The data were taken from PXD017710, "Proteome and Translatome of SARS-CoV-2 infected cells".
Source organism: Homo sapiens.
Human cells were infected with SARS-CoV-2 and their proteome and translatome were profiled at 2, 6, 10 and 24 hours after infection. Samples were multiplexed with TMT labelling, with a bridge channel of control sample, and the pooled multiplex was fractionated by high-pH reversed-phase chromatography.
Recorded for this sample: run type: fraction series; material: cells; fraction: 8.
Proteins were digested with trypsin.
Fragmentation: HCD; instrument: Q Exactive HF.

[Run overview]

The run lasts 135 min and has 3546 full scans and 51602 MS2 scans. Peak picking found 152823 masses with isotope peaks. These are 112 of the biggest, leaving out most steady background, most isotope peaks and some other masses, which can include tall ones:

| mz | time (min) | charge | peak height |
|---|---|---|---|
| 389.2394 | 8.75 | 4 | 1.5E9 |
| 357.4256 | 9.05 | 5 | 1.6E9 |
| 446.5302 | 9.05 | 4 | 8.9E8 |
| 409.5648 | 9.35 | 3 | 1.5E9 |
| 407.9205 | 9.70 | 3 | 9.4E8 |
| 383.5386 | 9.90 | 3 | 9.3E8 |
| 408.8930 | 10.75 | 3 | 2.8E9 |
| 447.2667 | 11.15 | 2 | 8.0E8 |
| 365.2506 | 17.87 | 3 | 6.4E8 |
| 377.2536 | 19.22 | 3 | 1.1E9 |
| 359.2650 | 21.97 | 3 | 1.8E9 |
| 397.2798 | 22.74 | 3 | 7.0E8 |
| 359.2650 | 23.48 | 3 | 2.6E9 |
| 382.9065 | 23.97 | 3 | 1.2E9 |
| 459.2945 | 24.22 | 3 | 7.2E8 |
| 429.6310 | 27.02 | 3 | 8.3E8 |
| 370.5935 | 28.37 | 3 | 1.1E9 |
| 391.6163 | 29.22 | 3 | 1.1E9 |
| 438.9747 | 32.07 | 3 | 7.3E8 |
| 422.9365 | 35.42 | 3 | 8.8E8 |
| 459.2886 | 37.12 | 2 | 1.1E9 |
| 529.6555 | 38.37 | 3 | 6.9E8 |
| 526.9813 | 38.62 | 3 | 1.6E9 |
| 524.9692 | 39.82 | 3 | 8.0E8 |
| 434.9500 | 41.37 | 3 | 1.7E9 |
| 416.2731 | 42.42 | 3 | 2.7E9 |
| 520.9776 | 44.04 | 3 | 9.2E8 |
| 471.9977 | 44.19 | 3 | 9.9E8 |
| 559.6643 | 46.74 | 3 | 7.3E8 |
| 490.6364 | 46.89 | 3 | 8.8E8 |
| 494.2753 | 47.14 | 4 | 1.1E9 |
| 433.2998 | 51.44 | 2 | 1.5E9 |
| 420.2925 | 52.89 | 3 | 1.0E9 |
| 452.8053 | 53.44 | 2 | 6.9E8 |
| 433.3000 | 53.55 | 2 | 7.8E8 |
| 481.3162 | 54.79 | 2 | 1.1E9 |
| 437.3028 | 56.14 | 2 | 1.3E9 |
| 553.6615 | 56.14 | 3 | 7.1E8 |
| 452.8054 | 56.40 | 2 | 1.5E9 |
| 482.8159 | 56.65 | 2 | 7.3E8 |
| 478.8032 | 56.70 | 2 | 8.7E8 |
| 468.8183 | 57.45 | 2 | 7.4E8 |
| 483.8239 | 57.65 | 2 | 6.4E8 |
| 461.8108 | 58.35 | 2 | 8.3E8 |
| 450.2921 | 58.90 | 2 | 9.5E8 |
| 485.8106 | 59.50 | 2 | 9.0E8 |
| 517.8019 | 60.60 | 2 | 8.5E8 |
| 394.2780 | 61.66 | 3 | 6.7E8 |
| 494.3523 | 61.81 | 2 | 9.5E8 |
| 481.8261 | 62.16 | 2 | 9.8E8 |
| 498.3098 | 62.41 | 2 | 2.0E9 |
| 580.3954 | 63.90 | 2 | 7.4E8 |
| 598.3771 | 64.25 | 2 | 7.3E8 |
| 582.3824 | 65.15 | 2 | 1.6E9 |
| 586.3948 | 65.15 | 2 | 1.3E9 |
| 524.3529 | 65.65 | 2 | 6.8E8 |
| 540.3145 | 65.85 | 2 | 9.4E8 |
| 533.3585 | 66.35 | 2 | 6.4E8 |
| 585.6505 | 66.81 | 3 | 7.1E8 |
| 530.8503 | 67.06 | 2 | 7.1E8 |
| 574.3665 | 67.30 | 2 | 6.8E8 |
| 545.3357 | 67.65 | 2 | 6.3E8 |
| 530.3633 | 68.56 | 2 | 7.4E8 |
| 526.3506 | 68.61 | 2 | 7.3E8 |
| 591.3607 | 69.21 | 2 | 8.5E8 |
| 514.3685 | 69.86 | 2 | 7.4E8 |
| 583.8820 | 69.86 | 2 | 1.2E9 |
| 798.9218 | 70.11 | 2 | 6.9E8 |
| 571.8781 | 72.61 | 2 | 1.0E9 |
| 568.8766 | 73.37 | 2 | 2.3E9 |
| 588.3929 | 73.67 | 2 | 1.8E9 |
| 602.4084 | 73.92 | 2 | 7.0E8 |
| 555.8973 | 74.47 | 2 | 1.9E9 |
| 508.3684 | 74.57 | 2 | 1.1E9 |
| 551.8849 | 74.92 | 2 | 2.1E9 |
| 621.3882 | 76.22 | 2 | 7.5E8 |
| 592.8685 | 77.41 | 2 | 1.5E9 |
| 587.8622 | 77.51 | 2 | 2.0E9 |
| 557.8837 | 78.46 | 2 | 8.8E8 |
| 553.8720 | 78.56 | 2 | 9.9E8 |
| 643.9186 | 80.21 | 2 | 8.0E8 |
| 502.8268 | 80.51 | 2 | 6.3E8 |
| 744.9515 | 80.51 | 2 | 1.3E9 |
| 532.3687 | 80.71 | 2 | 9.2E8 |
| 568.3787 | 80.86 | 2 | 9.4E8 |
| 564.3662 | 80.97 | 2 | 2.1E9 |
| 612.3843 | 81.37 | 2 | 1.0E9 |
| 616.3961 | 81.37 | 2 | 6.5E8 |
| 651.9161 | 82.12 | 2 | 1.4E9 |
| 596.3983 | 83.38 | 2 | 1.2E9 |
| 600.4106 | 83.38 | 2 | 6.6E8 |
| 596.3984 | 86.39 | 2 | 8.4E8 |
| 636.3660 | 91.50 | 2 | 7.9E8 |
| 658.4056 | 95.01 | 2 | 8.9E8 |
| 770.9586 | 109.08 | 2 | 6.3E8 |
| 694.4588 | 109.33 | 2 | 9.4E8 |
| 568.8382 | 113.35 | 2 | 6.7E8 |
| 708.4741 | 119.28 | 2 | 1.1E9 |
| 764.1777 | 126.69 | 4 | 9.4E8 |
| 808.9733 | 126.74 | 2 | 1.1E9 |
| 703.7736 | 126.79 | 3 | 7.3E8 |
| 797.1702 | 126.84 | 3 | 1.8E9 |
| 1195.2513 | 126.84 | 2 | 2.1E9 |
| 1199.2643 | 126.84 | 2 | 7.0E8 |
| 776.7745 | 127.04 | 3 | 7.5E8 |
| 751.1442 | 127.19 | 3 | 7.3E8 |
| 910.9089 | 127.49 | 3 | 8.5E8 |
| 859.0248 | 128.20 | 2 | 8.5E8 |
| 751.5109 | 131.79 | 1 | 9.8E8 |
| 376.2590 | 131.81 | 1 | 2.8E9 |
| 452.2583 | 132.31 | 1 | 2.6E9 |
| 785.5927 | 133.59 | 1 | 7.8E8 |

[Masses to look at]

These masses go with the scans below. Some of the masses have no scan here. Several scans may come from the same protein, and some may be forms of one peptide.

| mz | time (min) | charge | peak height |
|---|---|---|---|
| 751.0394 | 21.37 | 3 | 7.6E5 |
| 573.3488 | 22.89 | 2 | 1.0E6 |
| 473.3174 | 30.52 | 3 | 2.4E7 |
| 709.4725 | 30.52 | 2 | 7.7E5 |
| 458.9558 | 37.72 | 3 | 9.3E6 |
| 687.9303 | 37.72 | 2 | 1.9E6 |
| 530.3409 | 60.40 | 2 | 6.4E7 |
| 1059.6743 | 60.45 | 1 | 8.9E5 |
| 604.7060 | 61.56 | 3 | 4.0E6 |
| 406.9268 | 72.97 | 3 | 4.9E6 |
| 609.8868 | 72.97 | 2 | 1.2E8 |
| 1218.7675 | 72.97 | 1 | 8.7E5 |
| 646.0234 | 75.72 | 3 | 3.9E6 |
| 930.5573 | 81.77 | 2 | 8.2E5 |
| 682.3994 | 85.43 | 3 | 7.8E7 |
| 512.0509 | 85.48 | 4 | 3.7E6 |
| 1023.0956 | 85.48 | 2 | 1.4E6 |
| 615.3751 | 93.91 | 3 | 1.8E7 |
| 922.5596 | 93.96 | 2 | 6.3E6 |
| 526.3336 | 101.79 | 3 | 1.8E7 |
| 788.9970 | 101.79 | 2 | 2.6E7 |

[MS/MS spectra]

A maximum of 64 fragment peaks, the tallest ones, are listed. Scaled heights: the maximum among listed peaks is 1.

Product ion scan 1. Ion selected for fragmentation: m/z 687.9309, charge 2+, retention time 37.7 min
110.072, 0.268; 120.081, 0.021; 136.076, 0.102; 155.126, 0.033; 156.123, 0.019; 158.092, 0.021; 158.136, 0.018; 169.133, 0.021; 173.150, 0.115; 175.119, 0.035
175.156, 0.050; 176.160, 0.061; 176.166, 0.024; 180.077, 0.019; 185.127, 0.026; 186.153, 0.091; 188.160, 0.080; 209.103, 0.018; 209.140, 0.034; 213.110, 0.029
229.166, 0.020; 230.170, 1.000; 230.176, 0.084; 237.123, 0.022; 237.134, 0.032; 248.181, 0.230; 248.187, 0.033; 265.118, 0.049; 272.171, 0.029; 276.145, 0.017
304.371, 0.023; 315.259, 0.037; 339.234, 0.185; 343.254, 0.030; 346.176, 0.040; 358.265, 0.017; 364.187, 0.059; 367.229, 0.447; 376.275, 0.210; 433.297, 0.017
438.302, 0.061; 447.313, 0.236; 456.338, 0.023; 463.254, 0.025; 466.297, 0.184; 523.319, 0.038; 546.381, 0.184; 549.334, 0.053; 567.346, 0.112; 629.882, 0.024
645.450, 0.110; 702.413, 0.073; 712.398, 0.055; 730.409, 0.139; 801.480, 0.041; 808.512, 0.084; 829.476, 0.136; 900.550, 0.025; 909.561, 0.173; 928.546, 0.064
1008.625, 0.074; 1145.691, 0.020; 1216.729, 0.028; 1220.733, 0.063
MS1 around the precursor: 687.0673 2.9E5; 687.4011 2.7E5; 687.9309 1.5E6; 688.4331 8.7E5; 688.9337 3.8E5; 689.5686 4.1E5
Best candidate: [TMT6plex]-HVTYVVAK[TMT6plex] (99%)
From: pre-rRNA 2'-O-ribose RNA methyltransferase FTSJ3 (FTSJ3, Q8IY81)
Peaks accounted for:
110.07  Imm-H
136.08  Imm-Y
230.17  cleaved tag
237.12  internal TY-CO
265.12  internal TY
339.23  a1
346.18  internal VTY-H2O
358.27  y1-H2O
364.19  internal VTY
367.23  b1
376.28  y1
438.30  a2
447.31  y2
463.25  internal VTYV
466.30  b2
546.38  y3
549.33  b3-H2O
567.35  b3
645.45  y4
702.41  a4
712.40  b4-H2O
730.41  b4
801.48  a5
808.51  y5
829.48  b5
900.55  a6
909.56  y6
928.55  b6
1008.63  y7

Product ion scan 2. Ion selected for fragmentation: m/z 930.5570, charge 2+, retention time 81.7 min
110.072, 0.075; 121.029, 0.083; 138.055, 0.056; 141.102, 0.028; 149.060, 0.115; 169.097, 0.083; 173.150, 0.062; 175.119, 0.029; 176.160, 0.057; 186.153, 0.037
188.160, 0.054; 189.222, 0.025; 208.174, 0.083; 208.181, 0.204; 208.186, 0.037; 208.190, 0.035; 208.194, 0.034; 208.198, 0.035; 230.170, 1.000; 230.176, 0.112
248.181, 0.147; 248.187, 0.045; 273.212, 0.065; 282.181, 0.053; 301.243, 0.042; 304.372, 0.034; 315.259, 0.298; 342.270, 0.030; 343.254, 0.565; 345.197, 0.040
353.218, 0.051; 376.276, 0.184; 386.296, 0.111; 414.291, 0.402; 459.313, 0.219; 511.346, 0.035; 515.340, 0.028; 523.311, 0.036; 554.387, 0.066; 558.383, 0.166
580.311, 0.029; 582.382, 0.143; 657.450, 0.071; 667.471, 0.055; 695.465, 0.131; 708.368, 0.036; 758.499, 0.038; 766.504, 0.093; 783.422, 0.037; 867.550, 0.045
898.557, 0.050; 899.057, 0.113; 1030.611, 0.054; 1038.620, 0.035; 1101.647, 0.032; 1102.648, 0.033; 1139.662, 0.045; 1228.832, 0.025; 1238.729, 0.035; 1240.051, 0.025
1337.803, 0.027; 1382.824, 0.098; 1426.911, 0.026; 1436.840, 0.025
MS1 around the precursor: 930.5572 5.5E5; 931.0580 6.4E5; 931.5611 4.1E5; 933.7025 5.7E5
Best candidate: [TMT6plex]-LAPALATGNTVVM[Oxidation]K[TMT6plex] (99%)
From: Aldehyde dehydrogenase X, mitochondrial (ALDH1B1, P30837)
Peaks accounted for:
230.17  cleaved tag
282.18  internal PAL
315.26  a1
343.25  b1
353.22  internal APAL
376.28  y1
386.30  a2
414.29  b2
459.31  y2-CH4SO
511.35  b3
523.31  y2
554.39  a4
558.38  y3-CH4SO
582.38  b4
657.45  y4-CH4SO
667.47  a5
695.47  b5
758.50  y5-CH4SO
766.50  b6
867.55  b7
898.56  precursor-CH4SO 2+
1030.61  y8-CH4SO
1038.62  b9
1101.65  y9-CH4SO
1102.65  y9-CH4SO isotope
1139.66  b10
1238.73  b11
1337.80  b12
1382.82  y12-CH4SO

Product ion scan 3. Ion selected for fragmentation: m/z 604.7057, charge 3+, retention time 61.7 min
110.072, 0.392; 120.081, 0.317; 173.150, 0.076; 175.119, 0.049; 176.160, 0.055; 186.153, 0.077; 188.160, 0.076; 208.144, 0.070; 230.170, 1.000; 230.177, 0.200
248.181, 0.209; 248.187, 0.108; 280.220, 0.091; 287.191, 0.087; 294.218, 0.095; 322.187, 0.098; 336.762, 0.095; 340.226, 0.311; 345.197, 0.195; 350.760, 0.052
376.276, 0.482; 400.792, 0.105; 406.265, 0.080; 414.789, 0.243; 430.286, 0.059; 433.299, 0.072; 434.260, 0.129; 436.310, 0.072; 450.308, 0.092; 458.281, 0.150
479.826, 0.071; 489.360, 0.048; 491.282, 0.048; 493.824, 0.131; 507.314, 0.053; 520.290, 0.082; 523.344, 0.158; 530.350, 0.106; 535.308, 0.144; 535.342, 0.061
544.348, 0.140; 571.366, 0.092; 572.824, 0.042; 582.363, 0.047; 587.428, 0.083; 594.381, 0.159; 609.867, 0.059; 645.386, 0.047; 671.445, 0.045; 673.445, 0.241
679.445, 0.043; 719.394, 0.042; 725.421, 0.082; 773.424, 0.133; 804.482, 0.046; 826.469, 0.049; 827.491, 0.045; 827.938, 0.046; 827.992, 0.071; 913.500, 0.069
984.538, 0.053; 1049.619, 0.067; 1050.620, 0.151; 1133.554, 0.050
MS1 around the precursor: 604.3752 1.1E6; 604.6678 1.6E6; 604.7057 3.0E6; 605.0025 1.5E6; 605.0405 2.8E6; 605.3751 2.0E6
Best candidate: [TMT6plex]-K[TMT6plex]IQASTMAFK[TMT6plex] (99%)
From: Transgelin-2 (TAGLN2, P37802)
Peaks accounted for:
120.08  Imm-F
230.17  cleaved tag
294.22  b1 2+
350.76  b2 2+
376.28  y1
414.79  b3 2+
450.31  b4 2+
493.82  b5 2+
523.34  y2
535.34  b6-H2O 2+
544.35  b6 2+
587.43  b1
594.38  y3
609.87  b7 2+
645.39  b8 2+
725.42  y4
826.47  y5
913.50  y6
984.54  y7

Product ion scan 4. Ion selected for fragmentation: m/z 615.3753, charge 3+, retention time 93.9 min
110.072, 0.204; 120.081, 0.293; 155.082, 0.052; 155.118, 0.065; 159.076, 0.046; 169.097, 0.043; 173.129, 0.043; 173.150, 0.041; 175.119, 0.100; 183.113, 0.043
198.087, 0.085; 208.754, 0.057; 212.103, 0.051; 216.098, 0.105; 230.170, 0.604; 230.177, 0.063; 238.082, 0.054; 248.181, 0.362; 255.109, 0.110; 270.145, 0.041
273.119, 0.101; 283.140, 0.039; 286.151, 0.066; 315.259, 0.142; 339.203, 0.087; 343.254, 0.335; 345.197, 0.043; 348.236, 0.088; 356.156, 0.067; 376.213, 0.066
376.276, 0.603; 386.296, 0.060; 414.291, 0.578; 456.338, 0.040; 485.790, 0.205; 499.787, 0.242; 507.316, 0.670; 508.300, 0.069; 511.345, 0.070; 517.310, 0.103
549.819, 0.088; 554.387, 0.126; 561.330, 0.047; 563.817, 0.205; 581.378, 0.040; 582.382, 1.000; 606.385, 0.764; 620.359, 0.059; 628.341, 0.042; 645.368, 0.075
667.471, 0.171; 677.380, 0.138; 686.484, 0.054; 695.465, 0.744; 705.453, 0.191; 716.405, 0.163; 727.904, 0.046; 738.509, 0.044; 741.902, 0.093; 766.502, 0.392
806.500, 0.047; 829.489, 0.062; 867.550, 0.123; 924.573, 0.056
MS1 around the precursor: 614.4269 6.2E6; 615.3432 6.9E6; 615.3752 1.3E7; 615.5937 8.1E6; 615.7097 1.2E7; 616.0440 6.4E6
Relative to scan 2, this peptide measures about 16.00 Da lighter. The peaks in common include scan 2's b1, b2, b3, b4, b5, b6, b7 and y1. Shifted by that mass: scan 2's y2 to 507.32.
Best candidate: [TMT6plex]-LAPALATGNTVVMK[TMT6plex] (99%)
From: Aldehyde dehydrogenase X, mitochondrial (ALDH1B1, P30837)
Peaks accounted for:
159.08  internal TG
169.10  internal AP
198.09  internal NT-H2O
216.10  internal NT
230.17  cleaved tag
255.11  internal TGN-H2O
273.12  internal TGN
315.26  a1
343.25  b1
376.28  y1
386.30  a2
414.29  b2
507.32  y2
511.35  b3
554.39  a4
582.38  b4
606.39  y3
667.47  a5
695.47  b5
705.45  y4
738.51  a6
766.50  b6
806.50  y5
867.55  b7
924.57  b8

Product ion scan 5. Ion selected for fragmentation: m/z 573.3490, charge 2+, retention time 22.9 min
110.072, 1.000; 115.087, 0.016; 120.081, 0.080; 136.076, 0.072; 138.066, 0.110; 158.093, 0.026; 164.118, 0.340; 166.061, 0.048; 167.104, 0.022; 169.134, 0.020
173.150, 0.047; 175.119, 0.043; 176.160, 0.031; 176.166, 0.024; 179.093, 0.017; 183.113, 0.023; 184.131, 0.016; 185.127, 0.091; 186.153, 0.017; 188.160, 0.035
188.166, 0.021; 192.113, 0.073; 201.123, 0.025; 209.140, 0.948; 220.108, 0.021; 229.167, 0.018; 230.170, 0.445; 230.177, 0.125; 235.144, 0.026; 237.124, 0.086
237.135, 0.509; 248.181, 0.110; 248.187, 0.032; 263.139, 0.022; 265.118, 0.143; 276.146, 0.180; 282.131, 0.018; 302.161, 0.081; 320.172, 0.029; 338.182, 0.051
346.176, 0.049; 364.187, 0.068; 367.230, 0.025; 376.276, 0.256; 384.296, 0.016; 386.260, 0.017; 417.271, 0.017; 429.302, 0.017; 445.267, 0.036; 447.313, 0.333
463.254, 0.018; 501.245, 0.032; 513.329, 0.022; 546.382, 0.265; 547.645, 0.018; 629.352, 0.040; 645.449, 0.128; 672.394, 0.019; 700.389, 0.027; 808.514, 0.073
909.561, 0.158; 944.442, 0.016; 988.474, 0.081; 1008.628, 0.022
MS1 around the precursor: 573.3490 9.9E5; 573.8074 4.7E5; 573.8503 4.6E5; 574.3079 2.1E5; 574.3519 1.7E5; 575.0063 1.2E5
Relative to scan 1, the neutral mass is about 229.16 Da lighter. The peaks in common include that scan's y1, y2, y3, y4, y5, y6 and y7. Moved by the same mass: scan 1's b2 to 237.14, b3 to 338.18, b4 to 501.25.
Best candidate: HVTYVVAK[TMT6plex] (99%)
From: pre-rRNA 2'-O-ribose RNA methyltransferase FTSJ3 (FTSJ3, Q8IY81)
Peaks accounted for:
110.07  Imm-H
136.08  Imm-Y
183.11  internal VT-H2O
201.12  internal VT
209.14  a2
230.17  cleaved tag
235.14  internal YV-CO
237.12  internal TY-CO
237.14  b2
263.14  internal YV
265.12  internal TY
320.17  b3-H2O
338.18  b3
346.18  internal VTY-H2O
364.19  internal VTY
376.28  y1
429.30  y2-H2O
447.31  y2
463.25  internal VTYV
501.25  b4
546.38  y3
645.45  y4
808.51  y5
909.56  y6
1008.63  y7

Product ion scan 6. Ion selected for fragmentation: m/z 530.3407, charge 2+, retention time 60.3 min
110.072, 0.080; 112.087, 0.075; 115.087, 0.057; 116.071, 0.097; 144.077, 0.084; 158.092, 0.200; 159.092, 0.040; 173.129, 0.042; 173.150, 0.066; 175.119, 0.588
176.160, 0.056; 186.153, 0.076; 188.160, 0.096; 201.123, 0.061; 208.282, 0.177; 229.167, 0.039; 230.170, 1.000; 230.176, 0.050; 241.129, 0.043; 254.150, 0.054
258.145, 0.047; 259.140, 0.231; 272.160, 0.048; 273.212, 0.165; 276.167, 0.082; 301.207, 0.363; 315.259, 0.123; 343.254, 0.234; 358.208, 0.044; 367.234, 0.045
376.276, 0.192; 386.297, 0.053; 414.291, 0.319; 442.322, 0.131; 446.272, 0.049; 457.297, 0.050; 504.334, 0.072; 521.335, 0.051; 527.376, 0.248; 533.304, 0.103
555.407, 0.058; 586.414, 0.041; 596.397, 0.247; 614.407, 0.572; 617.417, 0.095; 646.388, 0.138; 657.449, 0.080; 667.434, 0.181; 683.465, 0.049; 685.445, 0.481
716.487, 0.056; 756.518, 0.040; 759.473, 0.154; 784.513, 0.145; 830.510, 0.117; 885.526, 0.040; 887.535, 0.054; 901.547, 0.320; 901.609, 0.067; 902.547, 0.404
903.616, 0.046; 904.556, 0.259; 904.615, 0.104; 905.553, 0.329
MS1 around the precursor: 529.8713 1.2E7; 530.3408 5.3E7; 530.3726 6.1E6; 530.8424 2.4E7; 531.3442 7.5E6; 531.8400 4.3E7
Best candidate: [TMT6plex]-ALLSAVTR (99%)
From: Catenin alpha-1 (CTNNA1, P35221) (or a close relative)
Peaks accounted for:
112.09  Imm-R-NH3
158.09  y1-NH3
173.13  internal LS-CO
175.12  y1
201.12  internal LS
230.17  cleaved tag
254.15  internal LSA-H2O
258.15  internal SAV
259.14  y2-NH3
272.16  internal LSA
273.21  a1
276.17  y2
301.21  b1
358.21  y3-NH3
386.30  a2
414.29  b2
446.27  y4
521.34  precursor-H2O 2+
527.38  b3
533.30  y5
586.41  a4
596.40  b4-H2O
614.41  b4
646.39  y6
657.45  a5
667.43  b5-H2O
685.45  b5
756.52  a6
759.47  y7
784.51  b6

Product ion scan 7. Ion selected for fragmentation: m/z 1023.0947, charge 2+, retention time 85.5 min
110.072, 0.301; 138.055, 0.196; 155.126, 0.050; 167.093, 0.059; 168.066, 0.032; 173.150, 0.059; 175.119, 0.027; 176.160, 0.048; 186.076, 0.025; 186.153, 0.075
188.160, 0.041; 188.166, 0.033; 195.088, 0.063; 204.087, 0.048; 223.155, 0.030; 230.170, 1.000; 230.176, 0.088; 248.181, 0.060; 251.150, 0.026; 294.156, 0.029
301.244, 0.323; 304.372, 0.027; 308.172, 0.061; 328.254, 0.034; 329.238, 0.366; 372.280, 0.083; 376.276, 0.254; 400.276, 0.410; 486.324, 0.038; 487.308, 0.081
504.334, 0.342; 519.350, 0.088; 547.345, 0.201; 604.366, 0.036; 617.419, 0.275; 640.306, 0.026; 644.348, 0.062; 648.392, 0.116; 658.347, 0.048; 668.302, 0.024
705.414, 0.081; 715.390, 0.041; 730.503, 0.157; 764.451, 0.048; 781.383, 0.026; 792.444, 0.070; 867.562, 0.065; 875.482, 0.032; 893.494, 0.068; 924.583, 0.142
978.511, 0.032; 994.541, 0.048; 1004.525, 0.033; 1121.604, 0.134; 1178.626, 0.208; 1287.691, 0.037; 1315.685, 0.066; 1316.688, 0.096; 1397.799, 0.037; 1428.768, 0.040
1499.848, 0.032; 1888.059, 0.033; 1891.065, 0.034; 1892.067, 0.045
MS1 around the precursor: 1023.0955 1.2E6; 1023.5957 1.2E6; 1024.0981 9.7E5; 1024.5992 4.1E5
Best candidate: [TMT6plex]-VAFTGSTEVGHLIQK[TMT6plex] (99%)
From: Aldehyde dehydrogenase X, mitochondrial (ALDH1B1, P30837)
Peaks accounted for:
110.07  Imm-H
167.09  internal GH-CO
195.09  internal GH
223.16  internal HL-CO
230.17  cleaved tag
251.15  internal HL
294.16  internal VGH
301.24  a1
308.17  internal GHL
329.24  b1
372.28  a2
376.28  y1
400.28  b2
486.32  y2-H2O
487.31  y2-NH3
504.33  y2
519.35  a3
547.35  b3
617.42  y3
648.39  b4
658.35  b11 2+
705.41  b5
730.50  y4
764.45  a6
792.44  b6
867.56  y5
875.48  b7-H2O
893.49  b7
924.58  y6
1004.53  b8-H2O
1121.60  b9
1178.63  b10
1287.69  a11
1315.69  b11
1316.69  b11 isotope
1397.80  y11
1428.77  b12

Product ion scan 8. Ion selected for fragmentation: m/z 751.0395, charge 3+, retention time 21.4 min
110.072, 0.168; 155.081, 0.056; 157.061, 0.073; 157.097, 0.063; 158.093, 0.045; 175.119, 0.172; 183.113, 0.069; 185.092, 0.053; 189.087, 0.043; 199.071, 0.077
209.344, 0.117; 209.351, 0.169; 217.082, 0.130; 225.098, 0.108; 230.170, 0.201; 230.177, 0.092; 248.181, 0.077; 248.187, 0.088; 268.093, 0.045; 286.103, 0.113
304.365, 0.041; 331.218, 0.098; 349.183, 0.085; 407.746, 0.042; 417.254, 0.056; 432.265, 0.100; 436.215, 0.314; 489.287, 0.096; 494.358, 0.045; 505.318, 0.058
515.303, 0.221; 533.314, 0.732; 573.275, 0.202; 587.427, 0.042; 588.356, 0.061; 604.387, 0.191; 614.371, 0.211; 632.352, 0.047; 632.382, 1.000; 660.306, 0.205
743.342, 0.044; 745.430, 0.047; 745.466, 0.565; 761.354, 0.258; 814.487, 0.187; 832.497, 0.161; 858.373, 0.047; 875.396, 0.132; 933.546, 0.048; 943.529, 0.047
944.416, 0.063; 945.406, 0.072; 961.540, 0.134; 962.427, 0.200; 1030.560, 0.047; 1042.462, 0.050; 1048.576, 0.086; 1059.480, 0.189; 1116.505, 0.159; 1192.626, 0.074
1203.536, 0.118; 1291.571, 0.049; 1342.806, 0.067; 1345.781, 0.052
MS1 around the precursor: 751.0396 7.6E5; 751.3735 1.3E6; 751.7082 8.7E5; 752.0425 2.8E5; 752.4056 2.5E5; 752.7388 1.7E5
Best candidate: [TMT6plex]-TTTVLSESSGPSNTSHSSSR (99%)
From: Phospholipid transfer protein C2CD2L (C2CD2L, O14523)
Peaks accounted for:
110.07  Imm-H
155.08  internal GP
157.10  internal PS-CO
158.09  y1-NH3
175.12  y1
185.09  internal PS
189.09  internal TS
199.07  internal SE-H2O
217.08  internal SE
225.10  internal SH
230.17  cleaved tag
331.22  b1
349.18  y3
432.27  b2
436.22  y4
505.32  a3
515.30  b3-H2O
533.31  b3
573.28  y5
604.39  a4
614.37  b4-H2O
632.38  b4
660.31  y6
743.34  y7-H2O
745.47  b5
761.35  y7
814.49  b6-H2O
832.50  b6
858.37  y8-NH3
875.40  y8
933.55  a7
943.53  b7-H2O
944.42  y9-H2O
945.41  y9-NH3
961.54  b7
962.43  y9
1030.56  b8-H2O
1042.46  y10-NH3
1048.58  b8
1059.48  y10
1116.51  y11
1192.63  b10
1203.54  y12

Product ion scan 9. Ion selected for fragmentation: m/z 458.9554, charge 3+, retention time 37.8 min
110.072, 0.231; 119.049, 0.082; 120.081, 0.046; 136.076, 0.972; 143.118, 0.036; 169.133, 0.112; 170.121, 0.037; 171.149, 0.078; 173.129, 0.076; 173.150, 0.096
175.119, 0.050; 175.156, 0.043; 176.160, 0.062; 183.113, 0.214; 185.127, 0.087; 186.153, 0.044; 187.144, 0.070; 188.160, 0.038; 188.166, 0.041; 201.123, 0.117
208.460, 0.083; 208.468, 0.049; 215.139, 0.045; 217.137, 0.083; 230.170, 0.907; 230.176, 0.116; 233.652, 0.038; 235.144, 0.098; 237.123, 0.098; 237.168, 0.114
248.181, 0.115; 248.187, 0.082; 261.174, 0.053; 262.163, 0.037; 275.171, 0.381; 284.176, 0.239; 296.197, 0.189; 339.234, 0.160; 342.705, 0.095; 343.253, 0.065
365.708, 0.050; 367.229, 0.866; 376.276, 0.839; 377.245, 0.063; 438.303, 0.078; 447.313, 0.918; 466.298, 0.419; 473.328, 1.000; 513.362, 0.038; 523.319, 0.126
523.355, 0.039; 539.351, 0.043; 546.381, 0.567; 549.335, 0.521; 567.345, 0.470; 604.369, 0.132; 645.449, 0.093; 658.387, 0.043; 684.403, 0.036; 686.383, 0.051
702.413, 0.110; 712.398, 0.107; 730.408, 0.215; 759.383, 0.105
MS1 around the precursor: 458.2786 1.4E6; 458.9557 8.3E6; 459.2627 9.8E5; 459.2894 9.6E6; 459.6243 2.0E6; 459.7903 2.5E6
The same neutral mass as scan 1, in a different charge state and at about the same time. Recurring here: scan 1's b1, b2, b3, b4, y1, y2, y3 and y4.
Best candidate: [TMT6plex]-HVTYVVAK[TMT6plex] (99%)
From: pre-rRNA 2'-O-ribose RNA methyltransferase FTSJ3 (FTSJ3, Q8IY81)
Peaks accounted for:
110.07  Imm-H
136.08  Imm-Y
173.13  internal VT-CO
183.11  internal VT-H2O
201.12  internal VT
230.17  cleaved tag
233.65  b2 2+
275.17  b3-H2O 2+
284.18  b3 2+
339.23  a1
365.71  b4 2+
367.23  b1
376.28  y1
438.30  a2
447.31  y2
466.30  b2
539.35  a3
546.38  y3
549.34  b3-H2O
567.35  b3
645.45  y4
702.41  a4
712.40  b4-H2O
730.41  b4

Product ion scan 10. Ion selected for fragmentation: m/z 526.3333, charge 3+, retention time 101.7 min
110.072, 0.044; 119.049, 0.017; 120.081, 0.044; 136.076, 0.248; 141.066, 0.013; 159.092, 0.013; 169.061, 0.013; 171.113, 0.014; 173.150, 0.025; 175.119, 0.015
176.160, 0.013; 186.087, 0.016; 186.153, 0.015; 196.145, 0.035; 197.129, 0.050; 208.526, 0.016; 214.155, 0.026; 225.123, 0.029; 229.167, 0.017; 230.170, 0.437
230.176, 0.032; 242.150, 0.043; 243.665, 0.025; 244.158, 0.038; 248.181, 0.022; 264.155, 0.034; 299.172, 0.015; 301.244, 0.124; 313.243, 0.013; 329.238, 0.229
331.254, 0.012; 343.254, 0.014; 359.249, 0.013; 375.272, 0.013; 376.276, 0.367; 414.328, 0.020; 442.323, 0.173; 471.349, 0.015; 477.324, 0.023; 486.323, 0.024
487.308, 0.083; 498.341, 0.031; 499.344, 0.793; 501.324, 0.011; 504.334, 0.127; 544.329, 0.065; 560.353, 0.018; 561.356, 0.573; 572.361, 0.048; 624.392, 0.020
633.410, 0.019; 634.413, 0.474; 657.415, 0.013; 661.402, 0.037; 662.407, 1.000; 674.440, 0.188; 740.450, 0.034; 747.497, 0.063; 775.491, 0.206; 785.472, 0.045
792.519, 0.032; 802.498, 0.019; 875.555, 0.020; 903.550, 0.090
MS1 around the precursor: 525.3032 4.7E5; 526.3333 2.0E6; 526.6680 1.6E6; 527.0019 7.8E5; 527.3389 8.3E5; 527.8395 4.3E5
Best candidate: [TMT6plex]-VLGYIQLGQK[TMT6plex] (99%)
From: Aldehyde dehydrogenase X, mitochondrial (ALDH1B1, P30837)
Peaks accounted for:
136.08  Imm-Y
171.11  internal LG
186.09  internal GQ
214.16  internal IQ-CO
230.17  cleaved tag
242.15  internal IQ
244.16  y2-NH3 2+
299.17  internal QLG
301.24  a1
329.24  b1
359.25  y1-NH3
376.28  y1
414.33  a2
442.32  b2
471.35  a3
486.32  y2-H2O
487.31  y2-NH3
499.34  b3
504.33  y2
544.33  y3-NH3
561.36  y3
634.41  a4
657.42  y4-NH3
662.41  b4
674.44  y4
747.50  a5
775.49  b5
785.47  y5-NH3
802.50  y5
875.56  a6
903.55  b6

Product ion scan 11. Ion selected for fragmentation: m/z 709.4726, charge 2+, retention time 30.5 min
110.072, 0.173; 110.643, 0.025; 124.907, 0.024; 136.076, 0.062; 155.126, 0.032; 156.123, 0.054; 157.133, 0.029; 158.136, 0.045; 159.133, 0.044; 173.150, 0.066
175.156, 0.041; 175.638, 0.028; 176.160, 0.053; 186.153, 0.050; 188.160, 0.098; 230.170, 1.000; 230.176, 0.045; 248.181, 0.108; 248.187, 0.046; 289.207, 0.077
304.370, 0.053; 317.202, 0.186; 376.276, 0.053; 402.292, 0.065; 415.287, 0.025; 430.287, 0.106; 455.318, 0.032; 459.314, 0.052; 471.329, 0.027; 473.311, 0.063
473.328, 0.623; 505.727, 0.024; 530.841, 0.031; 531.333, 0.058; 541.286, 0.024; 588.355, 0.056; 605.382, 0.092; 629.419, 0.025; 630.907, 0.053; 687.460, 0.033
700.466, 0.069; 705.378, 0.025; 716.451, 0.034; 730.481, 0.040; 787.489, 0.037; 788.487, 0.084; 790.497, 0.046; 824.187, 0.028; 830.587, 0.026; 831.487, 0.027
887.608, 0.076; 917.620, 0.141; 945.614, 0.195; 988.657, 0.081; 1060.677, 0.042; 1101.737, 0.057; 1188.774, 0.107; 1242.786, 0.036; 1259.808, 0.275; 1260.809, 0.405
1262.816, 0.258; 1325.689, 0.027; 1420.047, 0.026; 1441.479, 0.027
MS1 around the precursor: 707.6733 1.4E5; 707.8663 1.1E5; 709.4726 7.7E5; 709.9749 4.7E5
Best candidate: [TMT6plex]-SLTGK[TMT6plex]PK[TMT6plex] (99%)
From: Caspase-3 (CASP3, P42574)
Peaks accounted for:
230.17  cleaved tag
289.21  a1
317.20  b1
376.28  y1
402.29  a2
430.29  b2
455.32  y2-H2O
473.31  b5 2+
473.33  y2
531.33  b3
588.36  b4
629.42  internal LTGK[TMT6plex]
700.47  precursor-H2O 2+
830.59  y3
887.61  y4
917.62  a5
945.61  b5
988.66  y5
1101.74  y6

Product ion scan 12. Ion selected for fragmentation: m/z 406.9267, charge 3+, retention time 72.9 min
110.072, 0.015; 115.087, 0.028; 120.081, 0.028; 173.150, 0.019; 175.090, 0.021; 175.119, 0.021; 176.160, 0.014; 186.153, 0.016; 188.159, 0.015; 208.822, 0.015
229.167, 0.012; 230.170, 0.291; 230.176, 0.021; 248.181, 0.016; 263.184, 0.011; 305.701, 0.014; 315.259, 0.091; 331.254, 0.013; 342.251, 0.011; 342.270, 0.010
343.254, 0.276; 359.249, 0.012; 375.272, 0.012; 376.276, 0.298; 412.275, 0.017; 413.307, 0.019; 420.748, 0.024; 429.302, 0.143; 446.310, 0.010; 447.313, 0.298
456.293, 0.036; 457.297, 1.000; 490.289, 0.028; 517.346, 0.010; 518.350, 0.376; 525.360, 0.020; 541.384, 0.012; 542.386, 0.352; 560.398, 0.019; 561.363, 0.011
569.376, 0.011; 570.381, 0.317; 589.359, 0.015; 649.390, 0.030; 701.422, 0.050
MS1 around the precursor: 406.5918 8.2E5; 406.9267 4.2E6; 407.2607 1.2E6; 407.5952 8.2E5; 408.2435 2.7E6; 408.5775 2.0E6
Best candidate: [TMT6plex]-LNIMAAK[TMT6plex] (99%)
From: Catenin alpha-1 (CTNNA1, P35221)
Peaks accounted for:
230.17  cleaved tag
315.26  a1
343.25  b1
359.25  y1-NH3
376.28  y1
429.30  a2
447.31  y2
457.30  b2
518.35  y3
542.39  a3
570.38  b3
649.39  y4
701.42  b4

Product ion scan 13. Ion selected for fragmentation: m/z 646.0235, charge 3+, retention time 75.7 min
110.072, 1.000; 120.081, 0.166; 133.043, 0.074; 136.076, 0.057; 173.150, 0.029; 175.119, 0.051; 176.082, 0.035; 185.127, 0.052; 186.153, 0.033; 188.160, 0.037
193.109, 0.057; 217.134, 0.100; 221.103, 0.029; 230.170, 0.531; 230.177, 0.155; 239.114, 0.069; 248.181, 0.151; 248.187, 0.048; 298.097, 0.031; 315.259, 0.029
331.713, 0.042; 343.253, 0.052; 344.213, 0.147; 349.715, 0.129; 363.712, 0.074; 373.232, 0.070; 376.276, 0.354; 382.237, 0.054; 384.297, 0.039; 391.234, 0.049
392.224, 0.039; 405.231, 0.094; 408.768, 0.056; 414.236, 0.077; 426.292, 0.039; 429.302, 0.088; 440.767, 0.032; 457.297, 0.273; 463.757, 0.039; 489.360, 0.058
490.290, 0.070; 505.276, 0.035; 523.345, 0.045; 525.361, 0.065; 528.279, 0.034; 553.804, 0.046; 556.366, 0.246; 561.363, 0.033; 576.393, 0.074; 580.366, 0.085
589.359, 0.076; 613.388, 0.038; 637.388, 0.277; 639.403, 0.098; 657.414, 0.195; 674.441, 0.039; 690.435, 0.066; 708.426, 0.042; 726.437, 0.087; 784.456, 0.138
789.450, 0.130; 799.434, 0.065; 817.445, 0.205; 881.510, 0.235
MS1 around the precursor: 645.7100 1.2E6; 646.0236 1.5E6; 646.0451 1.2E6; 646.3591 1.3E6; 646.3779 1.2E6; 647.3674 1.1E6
Best candidate: [TMT6plex]-NIVTC[Carbamidomethyl]HTPFGGFK[TMT6plex] (99%)
From: Aldehyde dehydrogenase X, mitochondrial (ALDH1B1, P30837)
Peaks accounted for:
110.07  Imm-H
120.08  Imm-F
133.04  Imm-C(cam)
221.10  internal HT-H2O
230.17  cleaved tag
239.11  internal HT
298.10  internal C[Carbamidomethyl]H
344.21  b1
376.28  y1
429.30  a2
457.30  b2
523.35  y2
528.28  b7 2+
556.37  b3
580.37  y3
637.39  y4
639.40  b4-H2O
657.41  b4
784.46  y5
789.45  a5
799.43  b5-H2O
817.45  b5
881.51  y6

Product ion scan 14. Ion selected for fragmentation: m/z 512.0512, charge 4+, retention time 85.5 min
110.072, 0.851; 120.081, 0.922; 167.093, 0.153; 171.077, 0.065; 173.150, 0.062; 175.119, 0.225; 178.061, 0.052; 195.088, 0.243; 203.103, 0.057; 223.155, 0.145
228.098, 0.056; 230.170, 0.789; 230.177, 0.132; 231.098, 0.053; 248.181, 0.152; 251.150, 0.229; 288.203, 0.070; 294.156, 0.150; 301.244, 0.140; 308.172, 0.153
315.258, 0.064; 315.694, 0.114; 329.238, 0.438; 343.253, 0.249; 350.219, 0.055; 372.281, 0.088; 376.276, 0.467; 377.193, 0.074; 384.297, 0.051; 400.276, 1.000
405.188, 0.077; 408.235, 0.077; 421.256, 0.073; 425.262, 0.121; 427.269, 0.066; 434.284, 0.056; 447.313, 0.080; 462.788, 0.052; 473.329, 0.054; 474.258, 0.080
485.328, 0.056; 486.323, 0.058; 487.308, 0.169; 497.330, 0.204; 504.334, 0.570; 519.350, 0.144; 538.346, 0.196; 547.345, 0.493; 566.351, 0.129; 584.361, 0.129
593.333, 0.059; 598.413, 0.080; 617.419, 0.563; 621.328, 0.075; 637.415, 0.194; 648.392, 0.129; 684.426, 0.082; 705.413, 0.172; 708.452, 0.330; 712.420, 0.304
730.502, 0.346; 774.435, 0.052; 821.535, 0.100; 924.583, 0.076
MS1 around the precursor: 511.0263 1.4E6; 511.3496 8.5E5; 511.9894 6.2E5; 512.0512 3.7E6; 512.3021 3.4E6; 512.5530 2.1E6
Same neutral mass as scan 7, in a different charge state and at about the same time. Recurring here: scan 7's b3, b4, b5, y1, y2, y3, y4 and y6.
Best candidate: [TMT6plex]-VAFTGSTEVGHLIQK[TMT6plex] (99%)
From: Aldehyde dehydrogenase X, mitochondrial (ALDH1B1, P30837)
Peaks accounted for:
110.07  Imm-H
120.08  Imm-F
167.09  internal GH-CO
195.09  internal GH
203.10  internal TE-CO
223.16  internal HL-CO
230.17  cleaved tag
231.10  internal TE
251.15  internal HL
294.16  internal VGH
301.24  a1
308.17  internal GHL
329.24  b1
372.28  a2
376.28  y1
400.28  b2
421.26  internal GHLI
434.28  y5 2+
486.32  y2-H2O
487.31  y2-NH3
504.33  y2
519.35  a3
547.35  b3
617.42  y3
648.39  b4
705.41  b5
730.50  y4
774.44  b6-H2O
924.58  y6

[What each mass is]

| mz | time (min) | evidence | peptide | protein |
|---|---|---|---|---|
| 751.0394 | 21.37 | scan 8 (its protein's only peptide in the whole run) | [TMT6plex]-TTTVLSESSGPSNTSHSSSR | C2CD2L (rests on one peptide) |
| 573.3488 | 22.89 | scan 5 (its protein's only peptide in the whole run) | HVTYVVAK[TMT6plex] | FTSJ3 (rests on one peptide) |
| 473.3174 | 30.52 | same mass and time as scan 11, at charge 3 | [TMT6plex]-SLTGK[TMT6plex]PK[TMT6plex] | CASP3 |
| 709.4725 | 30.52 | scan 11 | [TMT6plex]-SLTGK[TMT6plex]PK[TMT6plex] | CASP3 |
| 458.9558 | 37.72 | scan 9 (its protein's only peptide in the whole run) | [TMT6plex]-HVTYVVAK[TMT6plex] | FTSJ3 (rests on one peptide) |
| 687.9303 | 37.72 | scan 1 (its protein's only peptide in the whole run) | [TMT6plex]-HVTYVVAK[TMT6plex] | FTSJ3 (rests on one peptide) |
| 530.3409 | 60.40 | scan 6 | [TMT6plex]-ALLSAVTR | CTNNA1 (or a close relative) |
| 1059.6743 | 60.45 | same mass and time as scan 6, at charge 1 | [TMT6plex]-ALLSAVTR | CTNNA1 (or a close relative) |
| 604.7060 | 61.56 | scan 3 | [TMT6plex]-K[TMT6plex]IQASTMAFK[TMT6plex] | TAGLN2 |
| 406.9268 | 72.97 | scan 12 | [TMT6plex]-LNIMAAK[TMT6plex] | CTNNA1 |
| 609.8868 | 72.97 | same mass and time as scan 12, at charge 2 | [TMT6plex]-LNIMAAK[TMT6plex] | CTNNA1 |
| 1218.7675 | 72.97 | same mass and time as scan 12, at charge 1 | [TMT6plex]-LNIMAAK[TMT6plex] | CTNNA1 |
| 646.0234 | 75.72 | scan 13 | [TMT6plex]-NIVTC[Carbamidomethyl]HTPFGGFK[TMT6plex] | ALDH1B1 |
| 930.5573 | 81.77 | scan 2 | [TMT6plex]-LAPALATGNTVVM[Oxidation]K[TMT6plex] | ALDH1B1 |
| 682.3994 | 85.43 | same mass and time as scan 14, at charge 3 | [TMT6plex]-VAFTGSTEVGHLIQK[TMT6plex] | ALDH1B1 |
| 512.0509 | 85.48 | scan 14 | [TMT6plex]-VAFTGSTEVGHLIQK[TMT6plex] | ALDH1B1 |
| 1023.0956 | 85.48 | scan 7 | [TMT6plex]-VAFTGSTEVGHLIQK[TMT6plex] | ALDH1B1 |
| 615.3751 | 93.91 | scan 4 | [TMT6plex]-LAPALATGNTVVMK[TMT6plex] | ALDH1B1 |
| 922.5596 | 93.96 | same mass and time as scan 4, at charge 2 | [TMT6plex]-LAPALATGNTVVMK[TMT6plex] | ALDH1B1 |
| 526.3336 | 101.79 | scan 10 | [TMT6plex]-VLGYIQLGQK[TMT6plex] | ALDH1B1 |
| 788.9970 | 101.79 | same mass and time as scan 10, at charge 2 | [TMT6plex]-VLGYIQLGQK[TMT6plex] | ALDH1B1 |

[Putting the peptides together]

- Scans 2, 4, 7, 10, 13 and 14: 4 peptides of Aldehyde dehydrogenase X, mitochondrial (ALDH1B1, P30837). These scans cover residues 196-209, 258-272, 370-379 and 474-486 of its 517 residues.
- Scans 6 and 12: 2 peptides of Catenin alpha-1 (CTNNA1, P35221). These scans cover residues 130-137 and 187-193 of its 906 residues. 1 of the peptides could also come from a close relative.